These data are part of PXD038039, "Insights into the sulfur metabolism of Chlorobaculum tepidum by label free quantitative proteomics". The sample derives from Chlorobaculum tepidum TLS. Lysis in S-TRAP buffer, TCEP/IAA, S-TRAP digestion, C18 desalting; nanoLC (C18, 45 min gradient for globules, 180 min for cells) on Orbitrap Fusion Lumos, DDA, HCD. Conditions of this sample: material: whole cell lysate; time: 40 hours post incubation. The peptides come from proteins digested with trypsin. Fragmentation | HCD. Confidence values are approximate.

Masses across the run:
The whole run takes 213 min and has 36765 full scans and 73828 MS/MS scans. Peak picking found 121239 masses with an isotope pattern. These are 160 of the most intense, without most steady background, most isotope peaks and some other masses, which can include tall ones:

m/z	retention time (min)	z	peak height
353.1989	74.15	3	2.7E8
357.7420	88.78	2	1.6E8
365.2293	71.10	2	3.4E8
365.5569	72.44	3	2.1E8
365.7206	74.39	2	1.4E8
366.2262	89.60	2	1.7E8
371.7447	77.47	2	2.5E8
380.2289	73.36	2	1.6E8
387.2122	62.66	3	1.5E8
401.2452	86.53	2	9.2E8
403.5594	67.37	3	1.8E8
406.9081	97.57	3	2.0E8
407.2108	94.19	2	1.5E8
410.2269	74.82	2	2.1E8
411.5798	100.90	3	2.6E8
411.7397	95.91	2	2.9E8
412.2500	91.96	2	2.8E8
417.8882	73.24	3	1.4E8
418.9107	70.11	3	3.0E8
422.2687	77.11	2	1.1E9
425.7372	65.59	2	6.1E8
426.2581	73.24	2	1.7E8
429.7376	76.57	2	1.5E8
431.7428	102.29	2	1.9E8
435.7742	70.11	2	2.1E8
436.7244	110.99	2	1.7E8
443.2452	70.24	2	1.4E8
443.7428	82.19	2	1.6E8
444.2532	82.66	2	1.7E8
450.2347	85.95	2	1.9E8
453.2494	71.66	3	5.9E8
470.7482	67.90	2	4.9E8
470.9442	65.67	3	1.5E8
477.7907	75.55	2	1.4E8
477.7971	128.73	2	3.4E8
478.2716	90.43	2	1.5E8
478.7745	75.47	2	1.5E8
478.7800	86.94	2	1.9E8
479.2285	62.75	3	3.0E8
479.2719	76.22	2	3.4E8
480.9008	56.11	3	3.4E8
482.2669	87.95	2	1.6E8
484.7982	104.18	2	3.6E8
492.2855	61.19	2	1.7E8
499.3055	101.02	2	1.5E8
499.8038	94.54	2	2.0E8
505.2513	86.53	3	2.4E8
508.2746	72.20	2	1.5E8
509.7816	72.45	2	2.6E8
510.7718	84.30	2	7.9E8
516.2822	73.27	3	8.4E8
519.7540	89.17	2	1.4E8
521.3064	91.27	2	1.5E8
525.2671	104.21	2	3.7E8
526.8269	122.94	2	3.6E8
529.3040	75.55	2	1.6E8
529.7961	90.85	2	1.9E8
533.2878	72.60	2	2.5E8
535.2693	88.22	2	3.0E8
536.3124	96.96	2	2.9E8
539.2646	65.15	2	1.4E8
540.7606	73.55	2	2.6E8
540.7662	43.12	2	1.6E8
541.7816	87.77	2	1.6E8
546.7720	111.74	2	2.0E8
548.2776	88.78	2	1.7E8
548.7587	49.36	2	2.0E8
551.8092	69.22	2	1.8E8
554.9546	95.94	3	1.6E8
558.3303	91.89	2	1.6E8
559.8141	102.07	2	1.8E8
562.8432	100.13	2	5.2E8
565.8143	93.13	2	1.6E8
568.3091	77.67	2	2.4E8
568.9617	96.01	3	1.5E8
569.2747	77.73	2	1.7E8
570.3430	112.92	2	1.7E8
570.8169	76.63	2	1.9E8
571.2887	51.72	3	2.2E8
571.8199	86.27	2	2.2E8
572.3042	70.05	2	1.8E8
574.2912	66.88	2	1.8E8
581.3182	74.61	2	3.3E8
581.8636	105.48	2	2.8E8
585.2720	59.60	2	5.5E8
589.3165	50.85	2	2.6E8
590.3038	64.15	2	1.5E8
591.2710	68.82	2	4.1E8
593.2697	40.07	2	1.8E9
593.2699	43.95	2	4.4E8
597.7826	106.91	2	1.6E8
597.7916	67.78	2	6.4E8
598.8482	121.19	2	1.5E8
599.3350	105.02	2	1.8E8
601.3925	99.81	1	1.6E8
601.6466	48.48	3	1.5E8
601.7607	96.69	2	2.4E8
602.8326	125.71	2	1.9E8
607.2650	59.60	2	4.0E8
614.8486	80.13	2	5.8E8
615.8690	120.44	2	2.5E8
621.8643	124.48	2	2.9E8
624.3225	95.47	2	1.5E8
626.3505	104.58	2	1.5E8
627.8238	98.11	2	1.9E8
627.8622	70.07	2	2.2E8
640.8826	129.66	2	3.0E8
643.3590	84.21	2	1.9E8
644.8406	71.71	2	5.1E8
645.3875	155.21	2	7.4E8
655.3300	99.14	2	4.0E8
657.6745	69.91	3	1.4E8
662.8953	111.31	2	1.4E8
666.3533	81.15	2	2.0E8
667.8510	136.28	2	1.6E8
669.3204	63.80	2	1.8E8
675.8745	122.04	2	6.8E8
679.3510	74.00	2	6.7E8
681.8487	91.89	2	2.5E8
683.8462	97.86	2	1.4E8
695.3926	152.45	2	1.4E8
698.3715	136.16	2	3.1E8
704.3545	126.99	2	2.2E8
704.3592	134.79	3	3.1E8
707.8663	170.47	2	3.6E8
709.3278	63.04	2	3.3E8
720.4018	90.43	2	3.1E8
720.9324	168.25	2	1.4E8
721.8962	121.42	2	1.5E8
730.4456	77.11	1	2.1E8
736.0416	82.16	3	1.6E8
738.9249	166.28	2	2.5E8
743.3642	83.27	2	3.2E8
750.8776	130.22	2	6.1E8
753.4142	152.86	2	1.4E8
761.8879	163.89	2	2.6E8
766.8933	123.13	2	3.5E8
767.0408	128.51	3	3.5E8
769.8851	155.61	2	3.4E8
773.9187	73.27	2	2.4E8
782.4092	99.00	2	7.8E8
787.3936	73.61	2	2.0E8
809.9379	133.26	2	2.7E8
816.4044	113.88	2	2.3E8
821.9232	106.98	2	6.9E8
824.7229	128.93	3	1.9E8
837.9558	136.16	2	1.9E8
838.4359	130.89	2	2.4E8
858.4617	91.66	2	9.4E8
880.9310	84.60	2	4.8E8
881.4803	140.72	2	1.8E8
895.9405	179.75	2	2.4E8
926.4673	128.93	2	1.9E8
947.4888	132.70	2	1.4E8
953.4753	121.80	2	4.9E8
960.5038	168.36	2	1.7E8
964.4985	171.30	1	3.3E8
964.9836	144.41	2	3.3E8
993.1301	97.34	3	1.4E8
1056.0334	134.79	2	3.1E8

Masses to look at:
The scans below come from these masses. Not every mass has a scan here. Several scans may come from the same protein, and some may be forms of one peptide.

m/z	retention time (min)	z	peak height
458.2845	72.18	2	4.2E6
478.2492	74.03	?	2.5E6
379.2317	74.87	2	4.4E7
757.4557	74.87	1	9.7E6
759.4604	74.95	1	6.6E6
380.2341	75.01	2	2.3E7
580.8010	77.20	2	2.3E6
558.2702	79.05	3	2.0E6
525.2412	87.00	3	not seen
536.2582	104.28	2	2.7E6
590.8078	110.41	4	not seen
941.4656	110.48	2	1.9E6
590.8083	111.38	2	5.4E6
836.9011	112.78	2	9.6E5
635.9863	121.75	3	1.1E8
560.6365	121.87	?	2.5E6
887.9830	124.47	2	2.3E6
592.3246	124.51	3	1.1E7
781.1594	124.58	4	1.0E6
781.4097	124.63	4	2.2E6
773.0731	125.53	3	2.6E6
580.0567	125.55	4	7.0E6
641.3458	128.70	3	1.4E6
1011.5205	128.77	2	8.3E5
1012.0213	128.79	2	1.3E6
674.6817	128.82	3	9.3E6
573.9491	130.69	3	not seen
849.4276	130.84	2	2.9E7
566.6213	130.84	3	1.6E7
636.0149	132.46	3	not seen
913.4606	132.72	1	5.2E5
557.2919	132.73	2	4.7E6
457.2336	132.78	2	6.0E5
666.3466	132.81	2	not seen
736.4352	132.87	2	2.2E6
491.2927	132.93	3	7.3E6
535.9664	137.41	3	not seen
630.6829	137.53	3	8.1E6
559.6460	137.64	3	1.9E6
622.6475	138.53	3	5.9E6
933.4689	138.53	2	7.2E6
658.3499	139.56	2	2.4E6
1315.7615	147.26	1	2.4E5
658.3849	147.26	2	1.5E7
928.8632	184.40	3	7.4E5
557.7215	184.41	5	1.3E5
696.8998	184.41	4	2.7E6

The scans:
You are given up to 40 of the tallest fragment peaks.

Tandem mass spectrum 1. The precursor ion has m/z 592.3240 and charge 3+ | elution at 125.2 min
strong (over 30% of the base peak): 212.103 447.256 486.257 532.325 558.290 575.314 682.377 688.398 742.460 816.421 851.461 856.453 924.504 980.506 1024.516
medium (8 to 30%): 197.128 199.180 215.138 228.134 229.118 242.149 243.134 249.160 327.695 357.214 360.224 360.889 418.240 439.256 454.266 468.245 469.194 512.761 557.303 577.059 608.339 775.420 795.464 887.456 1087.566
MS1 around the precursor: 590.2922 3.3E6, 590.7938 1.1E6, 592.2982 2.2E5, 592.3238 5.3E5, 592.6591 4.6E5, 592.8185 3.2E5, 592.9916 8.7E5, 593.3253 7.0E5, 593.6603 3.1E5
Ions assigned: y3 at 360.224; y4 at 447.256; y5 at 575.314; y6 at 688.398; y7 at 851.461; y8 at 980.506; b2 at 229.118; b3 at 357.214; b4 at 486.257; b6 at 682.377; b7 at 795.464; b8 at 924.504; b9 at 1087.566; y5-H2O at 557.303; y5-NH3 at 558.290; b4-H2O at 468.245; int. PV at 197.128; int. IE-CO at 215.138; int. LQ at 242.149; int. IE at 243.134; int. EPVI at 439.256; int. KEPV at 454.266
Best hit: LDKEPVIEYLQSNVK, 99%
Probable second peptide in the scan: AGVAEILVHAPSVDSGVR/3 at m/z 592.99, with b3 at 228.134; y4 at 418.240; y8 at 816.421; y9 at 887.456; y10 at 1024.516

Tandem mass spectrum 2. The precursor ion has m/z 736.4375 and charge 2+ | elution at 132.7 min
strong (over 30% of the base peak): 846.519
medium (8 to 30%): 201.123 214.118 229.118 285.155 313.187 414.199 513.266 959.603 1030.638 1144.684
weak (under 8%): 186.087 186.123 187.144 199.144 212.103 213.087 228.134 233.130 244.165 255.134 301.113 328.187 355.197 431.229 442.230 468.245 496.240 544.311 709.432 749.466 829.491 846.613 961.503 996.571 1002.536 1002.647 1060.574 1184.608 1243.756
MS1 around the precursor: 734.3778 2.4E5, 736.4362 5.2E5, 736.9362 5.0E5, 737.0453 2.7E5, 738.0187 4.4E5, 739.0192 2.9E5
Ions assigned: y6 at 749.466; y7 at 846.519; y8 at 959.603; y9 at 1030.638; y10 at 1144.684; y11 at 1243.756; b2 at 229.118; b3 at 328.187; b4 at 442.230; b5 at 513.266; y7-NH3 at 829.491; b5-NH3 at 496.240; a2 at 201.123; int. NA at 186.087; int. VN-CO at 186.123; int. VN at 214.118; int. VNA at 285.155; int. PYVA at 431.229; int. PYVAI at 544.311
Best hit: DLVNAIPYVAIKR, 99%

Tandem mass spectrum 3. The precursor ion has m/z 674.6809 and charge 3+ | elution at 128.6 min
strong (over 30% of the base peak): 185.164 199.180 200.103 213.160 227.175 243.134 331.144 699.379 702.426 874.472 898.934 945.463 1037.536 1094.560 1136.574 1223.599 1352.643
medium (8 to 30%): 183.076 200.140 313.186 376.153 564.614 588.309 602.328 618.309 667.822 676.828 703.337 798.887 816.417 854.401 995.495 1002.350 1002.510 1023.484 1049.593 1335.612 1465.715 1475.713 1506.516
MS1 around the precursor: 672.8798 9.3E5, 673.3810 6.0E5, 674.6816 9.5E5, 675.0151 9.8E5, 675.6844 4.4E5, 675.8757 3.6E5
Ions assigned: y6 at 702.426; y8 at 874.472; y9 at 1037.536; y10 at 1094.560; y11 at 1223.599; y12 at 1352.643; y12²⁺ at 676.828; y13 at 1465.715; y14²⁺ at 798.887; b2 at 227.175; y3-NH3²⁺ at 200.140; y12-NH3 at 1335.612; y12-H2O²⁺ at 667.822; y15-NH3²⁺ at 854.401; a2 at 199.180; int. AQ at 200.103; int. IE at 243.134; int. LAQ at 313.186; int. AQM at 331.144
Best hit: LLAQMIEEGYGDANTIKR, 99%

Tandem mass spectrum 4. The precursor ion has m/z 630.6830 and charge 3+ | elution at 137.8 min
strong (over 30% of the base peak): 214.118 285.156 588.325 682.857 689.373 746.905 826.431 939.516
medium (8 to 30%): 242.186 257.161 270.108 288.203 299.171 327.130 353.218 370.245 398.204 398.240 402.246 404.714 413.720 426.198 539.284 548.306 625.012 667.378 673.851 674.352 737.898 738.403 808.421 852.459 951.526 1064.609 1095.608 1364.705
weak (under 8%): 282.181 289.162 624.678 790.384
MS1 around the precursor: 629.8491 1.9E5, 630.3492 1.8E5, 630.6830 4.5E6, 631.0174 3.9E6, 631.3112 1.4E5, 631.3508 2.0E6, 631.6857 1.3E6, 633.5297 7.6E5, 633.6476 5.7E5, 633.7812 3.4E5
Ions assigned: y2 at 289.162; y3 at 402.246; y4 at 588.325; y5 at 689.373; y6 at 826.431; y6²⁺ at 413.720; y7 at 939.516; y9 at 1095.608; y9²⁺ at 548.306; y12 at 1364.705; y12²⁺ at 682.857; y13²⁺ at 746.905; b3 at 214.118; b4 at 285.156; b5 at 398.240; b10 at 852.459; b11 at 951.526; b12 at 1064.609; y6-H2O at 808.421; y6-H2O²⁺ at 404.714; y12-H2O²⁺ at 673.851; y13-H2O²⁺ at 737.898; a4 at 257.161; a5 at 370.245; precursor-H2O³⁺ at 624.678; precursor-NH3³⁺ at 625.012; int. LK at 242.186; int. PGD at 270.108; int. PGDG at 327.130; int. KPGD at 398.204; int. PGDGV at 426.198; int. PGDGVI at 539.284; y12-H2O²⁺+i at 674.352; y13-H2O²⁺+i at 738.403
Best hit: GGVALKPGDGVIHTWLNR, 99%

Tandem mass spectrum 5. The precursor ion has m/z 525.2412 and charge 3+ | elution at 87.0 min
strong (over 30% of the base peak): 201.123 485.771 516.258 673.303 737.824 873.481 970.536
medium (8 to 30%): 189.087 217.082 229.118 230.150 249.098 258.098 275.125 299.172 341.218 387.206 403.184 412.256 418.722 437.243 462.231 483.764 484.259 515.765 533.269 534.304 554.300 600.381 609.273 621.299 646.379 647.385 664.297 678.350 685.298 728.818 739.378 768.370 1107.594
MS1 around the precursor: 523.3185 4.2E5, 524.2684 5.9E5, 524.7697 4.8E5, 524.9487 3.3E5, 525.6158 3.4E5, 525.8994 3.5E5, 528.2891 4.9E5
Ions assigned: y4 at 462.231; y5 at 533.269; y11²⁺ at 609.273; y12²⁺ at 673.303; y13²⁺ at 737.824; b2 at 229.118; y12-H2O²⁺ at 664.297; y13-H2O²⁺ at 728.818; a2 at 201.123
Best hit: VEQAFELSDASAER with a sodium ion in place of a proton (+21.982 Da); the site is not settled, 40%

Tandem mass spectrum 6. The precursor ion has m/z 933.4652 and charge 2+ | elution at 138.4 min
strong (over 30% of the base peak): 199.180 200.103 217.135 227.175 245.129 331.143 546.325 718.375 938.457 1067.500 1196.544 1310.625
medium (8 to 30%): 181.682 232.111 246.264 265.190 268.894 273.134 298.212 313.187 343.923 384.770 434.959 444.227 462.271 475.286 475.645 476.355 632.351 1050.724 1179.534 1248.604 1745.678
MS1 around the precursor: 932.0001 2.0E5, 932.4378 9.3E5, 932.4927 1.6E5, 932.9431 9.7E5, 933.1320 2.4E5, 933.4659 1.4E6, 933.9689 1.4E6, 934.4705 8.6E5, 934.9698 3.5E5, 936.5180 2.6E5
Against scan 3, this peptide measures about 156.11 Da lighter. Recurring here: that scan's b2. Moved by the same mass: scan 3's y6 to 546.325 (y5 here), y8 to 718.375 (y7 here), y10 to 938.457 (y9 here), y11 to 1067.500 (y10 here), y12 to 1196.544 (y11 here).
Ions assigned: y4 at 475.286; y5 at 546.325; y7 at 718.375; y9 at 938.457; y10 at 1067.500; y11 at 1196.544; b2 at 227.175; b3 at 298.212; a2 at 199.180; int. AQ at 200.103; int. LAQ at 313.187; int. AQM at 331.143; int. LAQM at 444.227
Best hit: LLAQMIEEGYGDANTIK, 99%

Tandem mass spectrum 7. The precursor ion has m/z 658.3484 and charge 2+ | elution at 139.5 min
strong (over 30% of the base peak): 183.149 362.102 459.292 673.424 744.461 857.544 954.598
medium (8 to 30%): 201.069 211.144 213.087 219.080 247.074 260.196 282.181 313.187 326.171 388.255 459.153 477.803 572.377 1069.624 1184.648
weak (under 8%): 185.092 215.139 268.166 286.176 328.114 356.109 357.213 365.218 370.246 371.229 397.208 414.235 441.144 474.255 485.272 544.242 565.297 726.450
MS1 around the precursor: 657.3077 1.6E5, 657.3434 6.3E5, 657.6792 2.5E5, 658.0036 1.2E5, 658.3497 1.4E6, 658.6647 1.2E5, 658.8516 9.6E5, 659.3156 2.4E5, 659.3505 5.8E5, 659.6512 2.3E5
Ions assigned: y2 at 260.196; y3 at 388.255; y4 at 459.292; y5 at 572.377; y6 at 673.424; y7 at 744.461; y8 at 857.544; y9 at 954.598; y9²⁺ at 477.803; y10 at 1069.624; y11 at 1184.648; b2 at 247.074; b3 at 362.102; b4 at 459.153; y3-H2O at 370.246; y3-NH3 at 371.229; y7-H2O at 726.450; b4-H2O at 441.144; a2 at 219.080; int. PI-CO at 183.149; int. DP-CO at 185.092; int. PI at 211.144; int. DP at 213.087; int. TI at 215.139; int. IAT-H2O at 268.166; int. PIA at 282.181; int. IAT at 286.176; int. IAQ at 313.187; int. DPI at 326.171; int. DDP at 328.114; int. ATIA at 357.213; int. DPIA at 397.208; int. TIAQ at 414.235
Best hit: MDDPIATIAQLK, 99%

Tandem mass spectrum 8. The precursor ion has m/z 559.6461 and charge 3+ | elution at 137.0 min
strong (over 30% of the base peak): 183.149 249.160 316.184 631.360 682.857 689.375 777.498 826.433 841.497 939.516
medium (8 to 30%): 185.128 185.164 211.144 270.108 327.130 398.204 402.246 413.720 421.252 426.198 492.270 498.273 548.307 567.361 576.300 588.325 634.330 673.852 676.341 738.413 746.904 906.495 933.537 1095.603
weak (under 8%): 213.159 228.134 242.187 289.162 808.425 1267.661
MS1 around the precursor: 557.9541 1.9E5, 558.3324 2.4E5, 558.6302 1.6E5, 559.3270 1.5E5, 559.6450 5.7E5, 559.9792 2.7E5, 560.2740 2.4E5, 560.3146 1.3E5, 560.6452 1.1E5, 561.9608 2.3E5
Relative to scan 4, the neutral mass is about 213.11 Da lighter. Recurring here: that scan's y5, y6, y6²⁺, y7, y9, y9²⁺, y12²⁺ and y13²⁺. Shifted by that mass: that scan's b5 to 185.128 (b2 here), b11 to 738.413 (b8 here).
Ions assigned: y2 at 289.162; y3 at 402.246; y4 at 588.325; y5 at 689.375; y6 at 826.433; y6²⁺ at 413.720; y7 at 939.516; y9 at 1095.603; y9²⁺ at 548.307; y11 at 1267.661; y11²⁺ at 634.330; y12²⁺ at 682.857; y13²⁺ at 746.904; y13³⁺ at 498.273; b2 at 185.128; b8 at 738.413; y6-H2O at 808.425; y12-H2O²⁺ at 673.852; int. VI-CO at 185.164; int. VI at 213.159; int. LN at 228.134; int. LK at 242.187; int. PGD at 270.108; int. PGDG at 327.130; int. KPGD at 398.204; int. PGDGV at 426.198
Best hit: ALKPGDGVIHTWLNR, 99%

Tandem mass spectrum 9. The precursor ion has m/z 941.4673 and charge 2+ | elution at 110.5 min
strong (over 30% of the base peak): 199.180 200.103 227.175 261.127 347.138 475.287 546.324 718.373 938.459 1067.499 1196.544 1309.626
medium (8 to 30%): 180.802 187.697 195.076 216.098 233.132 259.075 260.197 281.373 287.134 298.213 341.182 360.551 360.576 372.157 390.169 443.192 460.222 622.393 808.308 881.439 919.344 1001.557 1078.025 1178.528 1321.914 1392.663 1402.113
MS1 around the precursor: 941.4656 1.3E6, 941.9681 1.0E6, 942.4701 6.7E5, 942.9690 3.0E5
Compared with scan 6, this peptide measures about 16.00 Da heavier. Recurring here: scan 6's b2, b3, y4, y5, y7, y9, y10 and y11.
Ions assigned: y2 at 260.197; y4 at 475.287; y5 at 546.324; y7 at 718.373; y8 at 881.439; y9 at 938.459; y10 at 1067.499; y11 at 1196.544; y12 at 1309.626; b2 at 227.175; b3 at 298.213; y11-H2O at 1178.528; y13-CH4SO at 1392.663; b6-CH4SO at 622.393; a2 at 199.180; int. AQ at 200.103; int. NT at 216.098; int. M[+15.9949]I-CO at 233.132; int. M[+15.9949]I at 261.127; int. ANT at 287.134; int. AQM[+15.9949] at 347.138; int. M[+15.9949]IE-H2O at 372.157; int. M[+15.9949]IE at 390.169; int. LAQM[+15.9949] at 460.222
Best hit: LLAQM[+15.9949]IEEGYGDANTIK, 99%

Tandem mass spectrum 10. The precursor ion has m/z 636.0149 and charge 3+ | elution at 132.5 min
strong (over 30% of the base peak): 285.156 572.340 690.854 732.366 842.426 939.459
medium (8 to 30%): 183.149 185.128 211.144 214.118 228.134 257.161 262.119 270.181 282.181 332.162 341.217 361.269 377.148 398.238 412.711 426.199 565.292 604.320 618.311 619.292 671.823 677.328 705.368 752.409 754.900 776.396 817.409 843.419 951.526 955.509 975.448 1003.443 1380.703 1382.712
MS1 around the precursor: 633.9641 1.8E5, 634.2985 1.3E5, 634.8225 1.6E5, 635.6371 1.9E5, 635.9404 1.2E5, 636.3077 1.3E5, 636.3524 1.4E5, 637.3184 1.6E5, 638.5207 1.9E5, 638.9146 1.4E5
Ions assigned: y4 at 604.320; y5 at 705.368; y6 at 842.426; y7 at 955.509; y12 at 1380.703; y12²⁺ at 690.854; y13²⁺ at 754.900; b3 at 214.118; b4 at 285.156; b5 at 398.238; b11 at 951.526; y6-H2O²⁺ at 412.711; a4 at 257.161; int. GVA at 228.134; int. GVI at 270.181; int. GVAL at 341.217; int. PGDGV at 426.199
Best hit: GGVALKPGDGVIHTW[+15.9949]LNR, 35%

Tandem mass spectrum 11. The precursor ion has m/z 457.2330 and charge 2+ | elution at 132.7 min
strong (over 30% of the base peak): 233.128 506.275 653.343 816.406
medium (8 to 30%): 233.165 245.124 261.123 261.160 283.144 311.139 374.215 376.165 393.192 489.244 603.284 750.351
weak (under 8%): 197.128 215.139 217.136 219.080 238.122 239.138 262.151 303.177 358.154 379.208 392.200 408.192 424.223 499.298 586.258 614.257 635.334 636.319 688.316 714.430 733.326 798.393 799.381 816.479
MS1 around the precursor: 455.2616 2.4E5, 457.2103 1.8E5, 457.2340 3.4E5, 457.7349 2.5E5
Ions assigned: y2 at 262.151; y3 at 393.192; y4 at 506.275; y5 at 653.343; y6 at 816.406; b2 at 261.123; b3 at 408.192; y2-NH3 at 245.124; y3-NH3 at 376.165; y4-NH3 at 489.244; y5-H2O at 635.334; y5-NH3 at 636.319; y6-H2O at 798.393; y6-NH3 at 799.381; a2 at 233.128; int. MS at 219.080; int. FI-CO at 233.165; int. FI at 261.160; int. YF-CO at 283.144; int. YF at 311.139; int. FIM at 392.200; int. YFI at 424.223
Best hit: PYFIMSR, 99%

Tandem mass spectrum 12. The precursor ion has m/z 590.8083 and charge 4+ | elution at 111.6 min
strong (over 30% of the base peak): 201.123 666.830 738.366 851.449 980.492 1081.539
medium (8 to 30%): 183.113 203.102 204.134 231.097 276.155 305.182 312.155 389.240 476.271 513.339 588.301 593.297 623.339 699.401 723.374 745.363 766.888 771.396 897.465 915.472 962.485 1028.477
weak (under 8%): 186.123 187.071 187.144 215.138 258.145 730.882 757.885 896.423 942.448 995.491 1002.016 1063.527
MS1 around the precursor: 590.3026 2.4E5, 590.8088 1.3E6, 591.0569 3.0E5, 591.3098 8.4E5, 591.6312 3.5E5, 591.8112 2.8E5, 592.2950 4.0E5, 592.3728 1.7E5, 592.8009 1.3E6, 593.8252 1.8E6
Ions assigned: y2 at 204.134; y3 at 305.182; y6 at 588.301; y9 at 942.448; y11²⁺ at 593.297; y12²⁺ at 666.830; y13²⁺ at 723.374; y14²⁺ at 766.888; b5 at 513.339; b7 at 699.401; b9 at 915.472; y2-H2O at 186.123; y14-H2O²⁺ at 757.885; b9-H2O at 897.465; b18-NH3²⁺ at 962.485
Best hit: KTLGLGEESIFSRPEQPADTGK, 90%
Probable second peptide in the scan: VTELDFSLEK/2 at m/z 590.81, with b2 at 201.123; y2 at 276.155; y3 at 389.240; y4 at 476.271; y5 at 623.339; y6 at 738.366; y7 at 851.449; y8 at 980.492; y9 at 1081.539

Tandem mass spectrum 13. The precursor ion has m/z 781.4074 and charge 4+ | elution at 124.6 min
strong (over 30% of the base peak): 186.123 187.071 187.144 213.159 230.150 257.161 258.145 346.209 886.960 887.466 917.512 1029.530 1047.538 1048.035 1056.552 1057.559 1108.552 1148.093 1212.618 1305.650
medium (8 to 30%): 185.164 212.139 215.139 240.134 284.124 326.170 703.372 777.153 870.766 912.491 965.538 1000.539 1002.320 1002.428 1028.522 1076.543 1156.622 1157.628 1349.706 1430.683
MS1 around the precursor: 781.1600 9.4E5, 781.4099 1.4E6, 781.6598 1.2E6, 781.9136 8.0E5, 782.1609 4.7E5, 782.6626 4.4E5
Ions assigned: y3 at 346.209; y9 at 965.538; y13 at 1349.706; y19²⁺ at 1048.035; y21²⁺ at 1148.093; y22²⁺ at 1212.618; y24²⁺ at 1305.650; y24³⁺ at 870.766; b2 at 230.150; b16²⁺ at 887.466; y2-H2O at 257.161; y2-NH3 at 258.145; b2-H2O at 212.139; b11-H2O at 1157.628; precursor-NH3⁴⁺ at 777.153; int. GK at 186.123; int. GE at 187.071; int. TL-CO at 187.144; int. TL at 215.139; int. PAD at 284.124
Best hit: KTLGLGEESIFSRPEQ[+0.9840]PADTGKGYTLAQK, 75%

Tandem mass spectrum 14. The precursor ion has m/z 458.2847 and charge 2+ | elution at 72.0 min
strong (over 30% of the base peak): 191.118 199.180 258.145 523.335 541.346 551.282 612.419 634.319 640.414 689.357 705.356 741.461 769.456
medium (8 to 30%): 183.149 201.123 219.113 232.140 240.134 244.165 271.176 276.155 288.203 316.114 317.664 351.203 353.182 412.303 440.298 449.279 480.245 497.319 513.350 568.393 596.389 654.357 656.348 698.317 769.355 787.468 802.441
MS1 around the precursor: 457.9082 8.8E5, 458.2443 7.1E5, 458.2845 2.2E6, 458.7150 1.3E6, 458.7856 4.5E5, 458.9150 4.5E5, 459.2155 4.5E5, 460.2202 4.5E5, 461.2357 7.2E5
Ions assigned: y2 at 276.155; b4 at 440.298; b5 at 541.346; b5²⁺ at 271.176; b6 at 640.414; b7 at 769.456; y2-H2O at 258.145; b5-H2O at 523.335; a4 at 412.303; a5 at 513.350; a6 at 612.419; a7 at 741.461; precursor-H2O²⁺ at 449.279; int. TV at 201.123
Best hit: RGLLTVEK, 98%
Probable second peptide in the scan: FAM[+15.9949]AEGFK/2 at m/z 458.71, with b2 at 219.113; y3 at 351.203; y4 at 480.245; y5 at 551.282; y6 at 698.317; y7 at 769.355

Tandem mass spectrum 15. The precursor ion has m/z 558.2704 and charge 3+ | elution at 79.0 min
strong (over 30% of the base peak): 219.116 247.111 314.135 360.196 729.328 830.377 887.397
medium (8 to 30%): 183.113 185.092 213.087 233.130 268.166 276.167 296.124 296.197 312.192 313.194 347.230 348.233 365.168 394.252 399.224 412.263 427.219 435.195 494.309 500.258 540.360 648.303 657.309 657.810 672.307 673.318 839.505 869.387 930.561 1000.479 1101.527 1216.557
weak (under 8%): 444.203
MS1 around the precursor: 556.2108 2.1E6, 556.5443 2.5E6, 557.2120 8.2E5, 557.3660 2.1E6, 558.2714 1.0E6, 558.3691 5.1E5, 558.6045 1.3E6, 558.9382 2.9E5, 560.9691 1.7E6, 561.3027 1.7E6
Ions assigned: y2 at 276.167; y4 at 500.258; y6 at 672.307; y7 at 729.328; y7²⁺ at 365.168; y8 at 830.377; y9 at 887.397; y9²⁺ at 444.203; y10 at 1000.479; y11 at 1101.527; y12 at 1216.557; y13²⁺ at 657.309; b2 at 247.111; b3 at 360.196; b6 at 673.318; y9-H2O at 869.387; y9-H2O²⁺ at 435.195; y13-H2O²⁺ at 648.303; b2-CH4SO at 183.113; b3-CH4SO at 296.197; a2 at 219.116; int. PD-CO at 185.092; int. PD at 213.087; int. PDT-H2O at 296.124; int. PDT at 314.135; int. LPDT at 427.219; y13²⁺+i at 657.810
Best hit: M[+15.9949]VLPDTLGTGGDSHTR, 99%

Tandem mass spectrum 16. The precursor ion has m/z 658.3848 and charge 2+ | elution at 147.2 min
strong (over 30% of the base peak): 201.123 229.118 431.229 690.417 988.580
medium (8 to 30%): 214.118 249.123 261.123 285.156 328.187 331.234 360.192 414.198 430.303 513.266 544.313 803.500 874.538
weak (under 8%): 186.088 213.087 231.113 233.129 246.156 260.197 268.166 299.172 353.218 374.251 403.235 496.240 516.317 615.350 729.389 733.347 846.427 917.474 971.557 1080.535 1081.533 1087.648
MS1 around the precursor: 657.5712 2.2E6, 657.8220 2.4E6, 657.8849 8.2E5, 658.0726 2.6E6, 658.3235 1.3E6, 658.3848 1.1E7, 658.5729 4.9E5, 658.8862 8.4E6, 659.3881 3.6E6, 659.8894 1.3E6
Relative to scan 2, this peptide measures about 156.11 Da lighter. The peaks in common include that scan's b2, b3 and b5. Shifted by that mass: that scan's y7 to 690.417 (y6 here), y8 to 803.500 (y7 here), y9 to 874.538 (y8 here), y10 to 988.580 (y9 here), y11 to 1087.648 (y10 here).
Ions assigned: y2 at 260.197; y3 at 331.234; y4 at 430.303; y6 at 690.417; y7 at 803.500; y8 at 874.538; y9 at 988.580; y10 at 1087.648; b2 at 229.118; b3 at 328.187; b5 at 513.266; y9-NH3 at 971.557; b5-NH3 at 496.240; a2 at 201.123; int. NA at 186.088; int. VN at 214.118; int. PY-CO at 233.129; int. PY at 261.123; int. VNA at 285.156; int. NAI at 299.172; int. PYV at 360.192; int. PYVA at 431.229; int. PYVAI at 544.313
Best hit: DLVNAIPYVAIK, 99%

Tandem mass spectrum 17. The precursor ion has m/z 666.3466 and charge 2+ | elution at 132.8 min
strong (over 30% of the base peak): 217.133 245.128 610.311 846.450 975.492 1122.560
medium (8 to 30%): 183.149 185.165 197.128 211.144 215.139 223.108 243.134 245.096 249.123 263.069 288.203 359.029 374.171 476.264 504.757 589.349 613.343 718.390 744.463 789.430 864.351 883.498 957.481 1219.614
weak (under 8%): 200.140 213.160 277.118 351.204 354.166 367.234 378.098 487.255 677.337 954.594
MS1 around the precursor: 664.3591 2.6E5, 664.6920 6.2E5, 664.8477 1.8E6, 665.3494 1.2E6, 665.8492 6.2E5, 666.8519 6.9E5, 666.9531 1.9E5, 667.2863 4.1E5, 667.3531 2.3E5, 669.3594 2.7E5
Relative to scan 7, the neutral mass is about 16.00 Da heavier. Shared peaks include that scan's y7 and y9. Moved by the same mass: that scan's b2 to 263.069, b3 to 378.098.
Ions assigned: y7 at 744.463; y9 at 954.594; b2 at 263.069; b3 at 378.098
Best hit: M[+15.9949]DDPIATIAQLK, 90%
Probable second peptide in the scan: LPFEGAEIMVAR/2 at m/z 666.85, with b2 at 211.144; y4 at 476.264; b4 at 487.255; y5 at 589.349; y6 at 718.390; y7 at 789.430; y8 at 846.450; y9 at 975.492; y10 at 1122.560; y11 at 1219.614

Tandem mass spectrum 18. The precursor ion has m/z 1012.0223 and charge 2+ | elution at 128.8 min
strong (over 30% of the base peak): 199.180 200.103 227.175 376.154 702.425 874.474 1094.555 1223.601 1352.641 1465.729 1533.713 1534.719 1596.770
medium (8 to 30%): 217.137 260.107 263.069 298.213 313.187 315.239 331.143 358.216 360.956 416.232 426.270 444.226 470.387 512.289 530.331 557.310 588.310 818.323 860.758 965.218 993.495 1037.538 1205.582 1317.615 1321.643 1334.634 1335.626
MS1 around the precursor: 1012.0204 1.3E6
Ions assigned: y6 at 702.425; y8 at 874.474; y9 at 1037.538; y10 at 1094.555; y11 at 1223.601; y12 at 1352.641; y13 at 1465.729; y14 at 1596.770; b2 at 227.175; b3 at 298.213; b4 at 426.270; b5 at 557.310; b11 at 1205.582; y12-H2O at 1334.634; y12-NH3 at 1335.626; a2 at 199.180; int. AQ at 200.103; int. QM at 260.107; int. LAQ at 313.187; int. AQM at 331.143; int. LAQM at 444.226
Best hit: LLAQMIEEGYGDANTIKR at M+1, 99%

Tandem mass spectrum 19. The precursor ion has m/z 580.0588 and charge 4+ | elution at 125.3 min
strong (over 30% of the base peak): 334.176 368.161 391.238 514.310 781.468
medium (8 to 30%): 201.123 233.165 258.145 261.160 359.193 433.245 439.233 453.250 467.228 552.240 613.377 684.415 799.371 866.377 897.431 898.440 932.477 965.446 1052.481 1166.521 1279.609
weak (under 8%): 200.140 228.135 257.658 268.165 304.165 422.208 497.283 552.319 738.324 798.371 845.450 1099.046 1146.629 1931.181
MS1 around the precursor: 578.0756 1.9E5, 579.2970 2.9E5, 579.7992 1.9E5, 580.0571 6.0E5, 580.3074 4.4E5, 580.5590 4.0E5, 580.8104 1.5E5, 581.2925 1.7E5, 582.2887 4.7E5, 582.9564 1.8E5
Ions assigned: y4 at 514.310; y4²⁺ at 257.658; y5 at 613.377; y6 at 684.415; y7 at 781.468; y7²⁺ at 391.238; y7³⁺ at 261.160; b3 at 258.145; y4-NH3 at 497.283; int. IN-CO at 200.140; int. IN at 228.135; int. PAV at 268.165
Best hit: SGINSVQWHLGEDIPAVPNKR, 90%

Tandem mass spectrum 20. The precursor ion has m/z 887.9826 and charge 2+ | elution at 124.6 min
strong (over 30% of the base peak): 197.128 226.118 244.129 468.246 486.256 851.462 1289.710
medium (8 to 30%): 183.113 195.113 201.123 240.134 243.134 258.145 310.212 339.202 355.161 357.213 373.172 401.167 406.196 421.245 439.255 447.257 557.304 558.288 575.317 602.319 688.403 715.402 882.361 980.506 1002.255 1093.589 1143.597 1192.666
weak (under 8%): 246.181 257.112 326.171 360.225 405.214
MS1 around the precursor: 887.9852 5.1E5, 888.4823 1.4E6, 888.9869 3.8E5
Same neutral mass as scan 1, at another charge. The peaks in common include that scan's b3, b4, y3, y4, y5, y6, y7 and y8.
Ions assigned: y2 at 246.181; y3 at 360.225; y4 at 447.257; y5 at 575.317; y6 at 688.403; y7 at 851.462; y8 at 980.506; y9 at 1093.589; y10 at 1192.666; y11 at 1289.710; b3 at 357.213; b4 at 486.256; y5-H2O at 557.304; y5-NH3 at 558.288; b3-H2O at 339.202; b4-H2O at 468.246; a2 at 201.123; int. PV at 197.128; int. KE-H2O at 240.134; int. IE at 243.134; int. DK at 244.129; int. KE at 258.145; int. PVI at 310.212; int. EPV at 326.171; int. DKE-H2O at 355.161; int. DKE at 373.172; int. YLQ at 405.214; int. IEY at 406.196; int. EPVI at 439.255; int. PVIEY at 602.319; int. PVIEYL at 715.402
Best hit: LDKEPVIEYLQSNVK, 99%

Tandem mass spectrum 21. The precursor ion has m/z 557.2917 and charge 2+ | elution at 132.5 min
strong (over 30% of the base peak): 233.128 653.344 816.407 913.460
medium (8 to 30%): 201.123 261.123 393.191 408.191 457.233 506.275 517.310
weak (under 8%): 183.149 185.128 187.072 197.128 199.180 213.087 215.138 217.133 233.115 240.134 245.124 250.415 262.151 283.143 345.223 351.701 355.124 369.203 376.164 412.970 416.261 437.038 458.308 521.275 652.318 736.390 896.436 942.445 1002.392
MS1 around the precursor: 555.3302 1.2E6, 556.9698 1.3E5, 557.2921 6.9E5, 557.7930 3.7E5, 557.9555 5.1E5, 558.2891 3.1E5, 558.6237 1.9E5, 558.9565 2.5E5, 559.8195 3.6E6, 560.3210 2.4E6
Compared with scan 11, this peptide measures about 200.12 Da heavier. Shared peaks include scan 11's y2, y3, y4, y5 and y6.
Ions assigned: y2 at 262.151; y3 at 393.191; y4 at 506.275; y5 at 653.344; y6 at 816.407; y7 at 913.460; y7²⁺ at 457.233; b2 at 201.123; y2-NH3 at 245.124; y3-NH3 at 376.164; y7-NH3 at 896.436; int. PY-CO at 233.128; int. PY at 261.123; int. PYF at 408.191; int. LPYF at 521.275; int. PYFIM at 652.318
Best hit: SLPYFIMSR, 99%

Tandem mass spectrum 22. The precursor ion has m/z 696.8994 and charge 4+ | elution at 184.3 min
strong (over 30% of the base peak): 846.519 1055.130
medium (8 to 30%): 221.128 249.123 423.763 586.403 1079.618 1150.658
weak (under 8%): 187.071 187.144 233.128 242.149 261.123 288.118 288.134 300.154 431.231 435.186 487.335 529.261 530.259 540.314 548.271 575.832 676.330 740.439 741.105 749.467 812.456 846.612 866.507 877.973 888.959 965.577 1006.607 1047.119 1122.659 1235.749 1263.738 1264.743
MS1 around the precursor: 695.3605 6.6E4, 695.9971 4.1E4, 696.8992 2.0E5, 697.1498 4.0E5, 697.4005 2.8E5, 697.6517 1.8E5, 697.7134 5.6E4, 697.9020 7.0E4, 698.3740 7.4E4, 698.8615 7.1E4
Ions assigned: y4 at 487.335; y5 at 586.403; y6 at 749.467; y7 at 846.519; y7²⁺ at 423.763; y18²⁺ at 1006.607; y19²⁺ at 1055.130; b2 at 249.123; b4 at 435.186; b5 at 548.271; b6 at 676.330; b16²⁺ at 877.973; b3-H2O at 288.134; b5-H2O at 530.259; a2 at 221.128; int. GE at 187.071; int. PY-CO at 233.128; int. LQ at 242.149; int. PY at 261.123; int. TGE at 288.118; int. GEL at 300.154; int. PYVA at 431.231
Best hit: FTGELQPGITLRDLVNAIPYVAIKR, 90%

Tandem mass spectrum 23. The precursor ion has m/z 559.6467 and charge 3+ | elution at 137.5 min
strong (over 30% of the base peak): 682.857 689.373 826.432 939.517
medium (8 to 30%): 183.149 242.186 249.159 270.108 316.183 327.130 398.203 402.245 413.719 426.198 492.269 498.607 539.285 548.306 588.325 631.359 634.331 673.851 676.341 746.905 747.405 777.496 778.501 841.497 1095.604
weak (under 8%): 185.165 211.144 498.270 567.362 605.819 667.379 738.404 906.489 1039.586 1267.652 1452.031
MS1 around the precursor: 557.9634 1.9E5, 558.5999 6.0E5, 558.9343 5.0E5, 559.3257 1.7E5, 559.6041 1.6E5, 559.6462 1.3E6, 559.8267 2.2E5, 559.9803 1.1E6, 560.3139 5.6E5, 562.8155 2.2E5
Same precursor as scan 8. Shared peaks include that scan's y7, y9, y9²⁺, y11, y11²⁺, y12²⁺, y13²⁺ and y13³⁺.
Ions assigned: y3 at 402.245; y4 at 588.325; y5 at 689.373; y6 at 826.432; y6²⁺ at 413.719; y7 at 939.517; y9 at 1095.604; y9²⁺ at 548.306; y10²⁺ at 605.819; y11 at 1267.652; y11²⁺ at 634.331; y12²⁺ at 682.857; y13²⁺ at 746.905; y13³⁺ at 498.270; y12-H2O²⁺ at 673.851; int. LK at 242.186; int. PGD at 270.108; int. PGDG at 327.130; int. KPGD at 398.203; int. PGDGV at 426.198; int. PGDGVI at 539.285; y13³⁺+i at 498.607; y13²⁺+i at 747.405
Best hit: ALKPGDGVIHTWLNR, 99%

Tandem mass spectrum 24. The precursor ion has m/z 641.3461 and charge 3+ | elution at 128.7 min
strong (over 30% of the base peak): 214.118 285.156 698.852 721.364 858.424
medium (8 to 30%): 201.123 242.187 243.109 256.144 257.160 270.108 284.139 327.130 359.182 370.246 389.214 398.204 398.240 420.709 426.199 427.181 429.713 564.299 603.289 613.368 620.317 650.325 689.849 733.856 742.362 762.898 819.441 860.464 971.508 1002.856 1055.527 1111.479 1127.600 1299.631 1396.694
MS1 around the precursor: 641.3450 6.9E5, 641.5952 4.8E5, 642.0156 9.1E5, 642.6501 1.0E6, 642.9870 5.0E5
Relative to scan 4, the neutral mass is about 31.99 Da heavier. Shared peaks include that scan's b3, b4 and b5. Shifted by that mass, divided by the ion's charge: scan 4's y4 to 620.317, y5 to 721.364, y6 to 858.424, y6²⁺ to 429.713, y7 to 971.508.
Ions assigned: y4 at 620.317; y5 at 721.364; y6 at 858.424; y6²⁺ at 429.713; y7 at 971.508; y9 at 1127.600; y9²⁺ at 564.299; y11 at 1299.631; y11²⁺ at 650.325; y12 at 1396.694; y12²⁺ at 698.852; y13²⁺ at 762.898; y14²⁺ at 819.441; b3 at 214.118; b4 at 285.156; b5 at 398.240; y4-NH3 at 603.289; y6-H2O²⁺ at 420.709; y12-H2O²⁺ at 689.849; b9-H2O²⁺ at 389.214; a4 at 257.160; a5 at 370.246; int. LK at 242.187; int. PGD at 270.108; int. PGDG at 327.130; int. KPGD at 398.204; int. PGDGV at 426.199
Best hit: GGVALKPGDGVIHTW[+31.9898]LNR, 85%

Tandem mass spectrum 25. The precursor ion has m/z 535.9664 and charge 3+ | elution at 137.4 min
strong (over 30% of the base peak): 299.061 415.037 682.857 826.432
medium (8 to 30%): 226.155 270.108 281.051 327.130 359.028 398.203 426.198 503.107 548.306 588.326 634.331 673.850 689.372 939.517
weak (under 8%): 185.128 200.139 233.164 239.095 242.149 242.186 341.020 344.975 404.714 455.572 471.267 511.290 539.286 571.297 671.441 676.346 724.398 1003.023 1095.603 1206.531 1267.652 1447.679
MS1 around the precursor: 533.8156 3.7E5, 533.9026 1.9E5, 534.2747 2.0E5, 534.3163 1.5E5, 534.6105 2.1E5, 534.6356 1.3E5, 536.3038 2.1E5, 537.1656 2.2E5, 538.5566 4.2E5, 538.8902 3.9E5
Against scan 8, the neutral mass is about 71.04 Da lighter. Shared peaks include scan 8's y5, y6, y7, y9, y9²⁺, y11, y11²⁺ and y12²⁺.
Ions assigned: y4 at 588.326; y5 at 689.372; y6 at 826.432; y7 at 939.517; y9 at 1095.603; y9²⁺ at 548.306; y11 at 1267.652; y11²⁺ at 634.331; y12²⁺ at 682.857; y12³⁺ at 455.572; b2 at 242.186; b5 at 511.290; y4-NH3 at 571.297; y6-H2O²⁺ at 404.714; y12-H2O²⁺ at 673.850; int. PGD at 270.108; int. PGDG at 327.130; int. KPGD at 398.203; int. PGDGV at 426.198; int. PGDGVI at 539.286
Best hit: LKPGDGVIHTWLNR, 99%

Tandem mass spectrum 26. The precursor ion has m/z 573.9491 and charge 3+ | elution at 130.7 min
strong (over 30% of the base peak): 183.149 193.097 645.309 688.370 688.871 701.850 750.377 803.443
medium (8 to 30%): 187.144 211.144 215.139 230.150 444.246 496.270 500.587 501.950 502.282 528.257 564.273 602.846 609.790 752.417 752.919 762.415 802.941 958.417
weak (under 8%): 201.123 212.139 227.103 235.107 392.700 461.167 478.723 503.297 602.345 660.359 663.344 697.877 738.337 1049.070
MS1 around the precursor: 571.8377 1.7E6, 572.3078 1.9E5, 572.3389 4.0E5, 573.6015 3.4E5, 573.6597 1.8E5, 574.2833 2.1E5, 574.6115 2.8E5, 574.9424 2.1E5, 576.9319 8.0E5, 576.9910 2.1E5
Ions assigned: y6 at 564.273; y7 at 663.344; y8 at 762.415; y10²⁺ at 478.723; y11²⁺ at 528.257; y12²⁺ at 609.790; y13²⁺ at 645.309; y14²⁺ at 701.850; y15²⁺ at 750.377; y15³⁺ at 500.587; a2 at 193.097; int. PL-CO at 183.149; int. PL at 211.144; int. AY at 235.107
Best hit: GYPLAYVGDVVGTGSSR with a sodium ion in place of a proton (+21.982 Da) (unlocalised), 90%

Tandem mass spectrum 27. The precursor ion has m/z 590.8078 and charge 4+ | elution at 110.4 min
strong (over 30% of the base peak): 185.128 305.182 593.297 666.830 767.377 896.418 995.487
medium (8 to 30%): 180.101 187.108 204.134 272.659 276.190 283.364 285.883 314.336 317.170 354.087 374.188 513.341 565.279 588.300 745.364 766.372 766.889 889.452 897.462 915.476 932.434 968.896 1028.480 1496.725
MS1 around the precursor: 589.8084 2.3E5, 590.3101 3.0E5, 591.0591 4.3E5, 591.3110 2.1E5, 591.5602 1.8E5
The same precursor as scan 12. Shared peaks include that scan's b5, b9, y2, y3, y6, y11²⁺, y12²⁺ and y14²⁺.
Ions assigned: y2 at 204.134; y3 at 305.182; y6 at 588.300; y11²⁺ at 593.297; y12²⁺ at 666.830; y14²⁺ at 766.889; b5 at 513.341; b9 at 915.476; y2-NH3 at 187.108; b9-H2O at 897.462
Best hit: KTLGLGEESIFSRPEQPADTGK, 90%

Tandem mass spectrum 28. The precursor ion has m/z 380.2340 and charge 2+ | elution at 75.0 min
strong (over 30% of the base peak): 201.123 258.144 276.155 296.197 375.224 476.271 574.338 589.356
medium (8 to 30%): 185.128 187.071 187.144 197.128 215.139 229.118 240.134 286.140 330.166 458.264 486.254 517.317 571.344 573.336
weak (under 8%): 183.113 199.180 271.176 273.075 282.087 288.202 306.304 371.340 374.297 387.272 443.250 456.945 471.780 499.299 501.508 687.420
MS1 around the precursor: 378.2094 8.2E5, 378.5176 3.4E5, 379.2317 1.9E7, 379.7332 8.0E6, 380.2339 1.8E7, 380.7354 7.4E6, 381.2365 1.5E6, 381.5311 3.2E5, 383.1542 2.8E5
Ions assigned: y2 at 276.155; y3 at 375.224; y4 at 476.271; y5 at 589.356; y2-H2O at 258.144; y4-H2O at 458.264; y5-H2O at 571.344; int. TV-H2O at 183.113; int. LT-CO at 187.144; int. LT-H2O at 197.128; int. TV at 201.123; int. LT at 215.139; int. VE at 229.118; int. TVE at 330.166; int. LTVE at 443.250
Best hit: GLLTVEK, 98%

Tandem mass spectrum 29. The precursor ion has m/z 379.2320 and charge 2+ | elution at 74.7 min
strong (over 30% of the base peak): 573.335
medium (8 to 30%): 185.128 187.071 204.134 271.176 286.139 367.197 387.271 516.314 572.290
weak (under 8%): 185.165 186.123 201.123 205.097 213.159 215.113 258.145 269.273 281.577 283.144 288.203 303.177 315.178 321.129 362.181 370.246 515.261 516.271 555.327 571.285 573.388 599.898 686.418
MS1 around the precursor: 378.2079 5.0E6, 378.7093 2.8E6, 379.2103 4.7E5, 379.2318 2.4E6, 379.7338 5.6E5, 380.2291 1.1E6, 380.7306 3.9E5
Ions assigned: y2 at 288.203; y3 at 387.271; y4 at 516.314; y5 at 573.335; y6 at 686.418; b2 at 185.128; y2-NH3 at 271.176; y3-NH3 at 370.246; y5-H2O at 555.327; int. VL-CO at 185.165; int. GE at 187.071; int. VL at 213.159; int. GEV at 286.139
Best hit: ALGEVLR, 99%

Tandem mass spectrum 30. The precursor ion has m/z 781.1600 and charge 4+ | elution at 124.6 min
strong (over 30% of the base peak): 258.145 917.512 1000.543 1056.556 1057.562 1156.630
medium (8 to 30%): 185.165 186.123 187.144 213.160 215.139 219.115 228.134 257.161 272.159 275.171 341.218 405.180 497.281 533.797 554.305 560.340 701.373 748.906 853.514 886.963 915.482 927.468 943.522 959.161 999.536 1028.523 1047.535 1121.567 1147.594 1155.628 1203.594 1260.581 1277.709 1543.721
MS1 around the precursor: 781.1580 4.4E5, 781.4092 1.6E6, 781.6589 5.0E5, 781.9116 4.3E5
Compared with scan 12, this peptide measures about 761.41 Da heavier. The peaks in common include that scan's b9. Moved by the same mass, divided by the ion's charge: scan 12's y12²⁺ to 1047.535 (y19²⁺ here), y14²⁺ to 1147.594 (y21²⁺ here).
Ions assigned: y2 at 275.171; y5 at 560.340; y10²⁺ at 533.797; y19²⁺ at 1047.535; y21²⁺ at 1147.594; b9 at 915.482; b16²⁺ at 886.963; b19²⁺ at 1028.523; y2-H2O at 257.161; y2-NH3 at 258.145; y5-NH3²⁺ at 272.159; y22-NH3²⁺ at 1203.594; b13-NH3²⁺ at 701.373; int. GLG at 228.134; int. LGLG at 341.218
Best hit: KTLGLGEESIFSRPEQPADTGKGYTLAQK, 90%
Probable second peptide in the scan: SGLM[+15.9949]VGGGAIFGPQPR/2 at m/z 780.40, with b4 at 405.180; y4 at 497.281; y5 at 554.305; y10 at 999.536; y11 at 1056.556; y12 at 1155.628

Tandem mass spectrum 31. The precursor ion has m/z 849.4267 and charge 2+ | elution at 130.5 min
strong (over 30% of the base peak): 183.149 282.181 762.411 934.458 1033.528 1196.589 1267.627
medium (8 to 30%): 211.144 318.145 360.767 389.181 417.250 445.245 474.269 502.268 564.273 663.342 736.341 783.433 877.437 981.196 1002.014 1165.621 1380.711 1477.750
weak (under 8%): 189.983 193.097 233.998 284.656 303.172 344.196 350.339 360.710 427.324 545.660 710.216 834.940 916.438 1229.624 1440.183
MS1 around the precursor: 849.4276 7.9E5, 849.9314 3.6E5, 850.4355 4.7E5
Against scan 26, this peptide measures about 21.99 Da lighter. The peaks in common include scan 26's y6, y7 and y8.
Ions assigned: y6 at 564.273; y7 at 663.342; y8 at 762.411; y9 at 877.437; y10 at 934.458; y11 at 1033.528; y12 at 1196.589; y13 at 1267.627; y14 at 1380.711; b3 at 318.145; b5 at 502.268; y4-NH3 at 389.181; a2 at 193.097; a5 at 474.269; int. PL-CO at 183.149; int. PL at 211.144; int. PLA at 282.181; int. YPLA at 445.245
Best hit: GYPLAYVGDVVGTGSSR, 99%

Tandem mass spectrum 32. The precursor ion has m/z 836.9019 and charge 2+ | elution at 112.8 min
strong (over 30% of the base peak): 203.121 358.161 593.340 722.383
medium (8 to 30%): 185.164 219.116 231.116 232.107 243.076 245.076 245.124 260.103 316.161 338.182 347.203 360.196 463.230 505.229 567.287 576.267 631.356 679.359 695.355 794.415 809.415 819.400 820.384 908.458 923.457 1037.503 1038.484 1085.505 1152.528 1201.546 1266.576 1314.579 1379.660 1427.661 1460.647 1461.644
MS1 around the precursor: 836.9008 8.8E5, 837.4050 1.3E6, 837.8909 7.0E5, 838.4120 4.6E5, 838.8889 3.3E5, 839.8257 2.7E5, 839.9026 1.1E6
Ions assigned: b3 at 360.196; a2 at 219.116
Best hit: M[+15.9949]VLPDTLGTGGDSHTR, 60%

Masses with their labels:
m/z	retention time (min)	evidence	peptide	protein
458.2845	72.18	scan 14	RGLLTVEK	acn
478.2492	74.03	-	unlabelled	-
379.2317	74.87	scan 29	ALGEVLR	acn
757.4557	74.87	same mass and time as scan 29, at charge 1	ALGEVLR	acn
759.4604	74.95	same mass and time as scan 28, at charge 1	GLLTVEK	acn
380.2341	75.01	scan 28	GLLTVEK	acn
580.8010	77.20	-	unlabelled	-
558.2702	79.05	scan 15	M[+15.9949]VLPDTLGTGGDSHTR	acn
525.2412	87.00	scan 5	VEQAFELSDASAER and a sodium ion in place of a proton (+21.982 Da), position not fixed by the fragments (only a guess)	acn, if the peptide is right
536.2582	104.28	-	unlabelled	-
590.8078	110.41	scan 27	KTLGLGEESIFSRPEQPADTGK	acn
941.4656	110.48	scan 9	LLAQM[+15.9949]IEEGYGDANTIK	acn
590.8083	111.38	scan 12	KTLGLGEESIFSRPEQPADTGK	acn
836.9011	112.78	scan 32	M[+15.9949]VLPDTLGTGGDSHTR (uncertain)	acn, if the peptide is right
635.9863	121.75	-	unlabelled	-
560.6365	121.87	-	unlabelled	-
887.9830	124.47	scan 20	LDKEPVIEYLQSNVK	acn
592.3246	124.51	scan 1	LDKEPVIEYLQSNVK	acn
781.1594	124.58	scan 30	KTLGLGEESIFSRPEQPADTGKGYTLAQK	acn
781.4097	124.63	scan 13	KTLGLGEESIFSRPEQ[+0.9840]PADTGKGYTLAQK (uncertain)	acn, if the peptide is right
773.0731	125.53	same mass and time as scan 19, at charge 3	SGINSVQWHLGEDIPAVPNKR	acn
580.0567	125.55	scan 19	SGINSVQWHLGEDIPAVPNKR	acn
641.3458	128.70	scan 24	GGVALKPGDGVIHTW[+31.9898]LNR	acn
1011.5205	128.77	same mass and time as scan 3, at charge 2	LLAQMIEEGYGDANTIKR	acn
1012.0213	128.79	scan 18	LLAQMIEEGYGDANTIKR at M+1	acn
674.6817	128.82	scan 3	LLAQMIEEGYGDANTIKR	acn
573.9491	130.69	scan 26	GYPLAYVGDVVGTGSSR, carrying a sodium ion in place of a proton (+21.982 Da) at an undetermined site	acn
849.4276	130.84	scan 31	GYPLAYVGDVVGTGSSR	acn
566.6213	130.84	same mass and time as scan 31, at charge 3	GYPLAYVGDVVGTGSSR	acn
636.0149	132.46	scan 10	GGVALKPGDGVIHTW[+15.9949]LNR (only a guess)	acn, if the peptide is right
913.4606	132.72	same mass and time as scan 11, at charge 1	PYFIMSR	acn
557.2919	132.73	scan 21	SLPYFIMSR	acn
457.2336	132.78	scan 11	PYFIMSR	acn
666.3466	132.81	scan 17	M[+15.9949]DDPIATIAQLK	acn
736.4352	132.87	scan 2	DLVNAIPYVAIKR	acn
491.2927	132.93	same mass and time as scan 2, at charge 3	DLVNAIPYVAIKR	acn
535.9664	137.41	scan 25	LKPGDGVIHTWLNR	acn
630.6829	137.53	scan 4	GGVALKPGDGVIHTWLNR	acn
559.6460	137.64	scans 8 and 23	ALKPGDGVIHTWLNR	acn
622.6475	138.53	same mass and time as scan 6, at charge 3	LLAQMIEEGYGDANTIK	acn
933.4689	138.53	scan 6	LLAQMIEEGYGDANTIK	acn
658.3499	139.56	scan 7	MDDPIATIAQLK	acn
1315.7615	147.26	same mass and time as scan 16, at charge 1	DLVNAIPYVAIK	acn
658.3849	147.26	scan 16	DLVNAIPYVAIK	acn
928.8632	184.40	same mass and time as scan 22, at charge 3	FTGELQPGITLRDLVNAIPYVAIKR	acn
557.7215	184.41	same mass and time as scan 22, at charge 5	FTGELQPGITLRDLVNAIPYVAIKR	acn
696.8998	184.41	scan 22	FTGELQPGITLRDLVNAIPYVAIKR	acn

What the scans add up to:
- Scans 1, 2, 3, 4, 6, 7, 8, 9, 11, 12, 14, 15, 16, 17, 18, 19, 20, 21, 22, 23, 24, 25, 26, 27, 28, 29, 30 and 31: 20 peptides of Aconitate hydratase B (acn, Q8KEY9). These scans cover residues 209-220, 223-239, 241-261, 350-378, 450-492, 527-558, 602-634 and 715-721 of its 854 residues. Scans 5, 10, 13 and 32 may belong here too.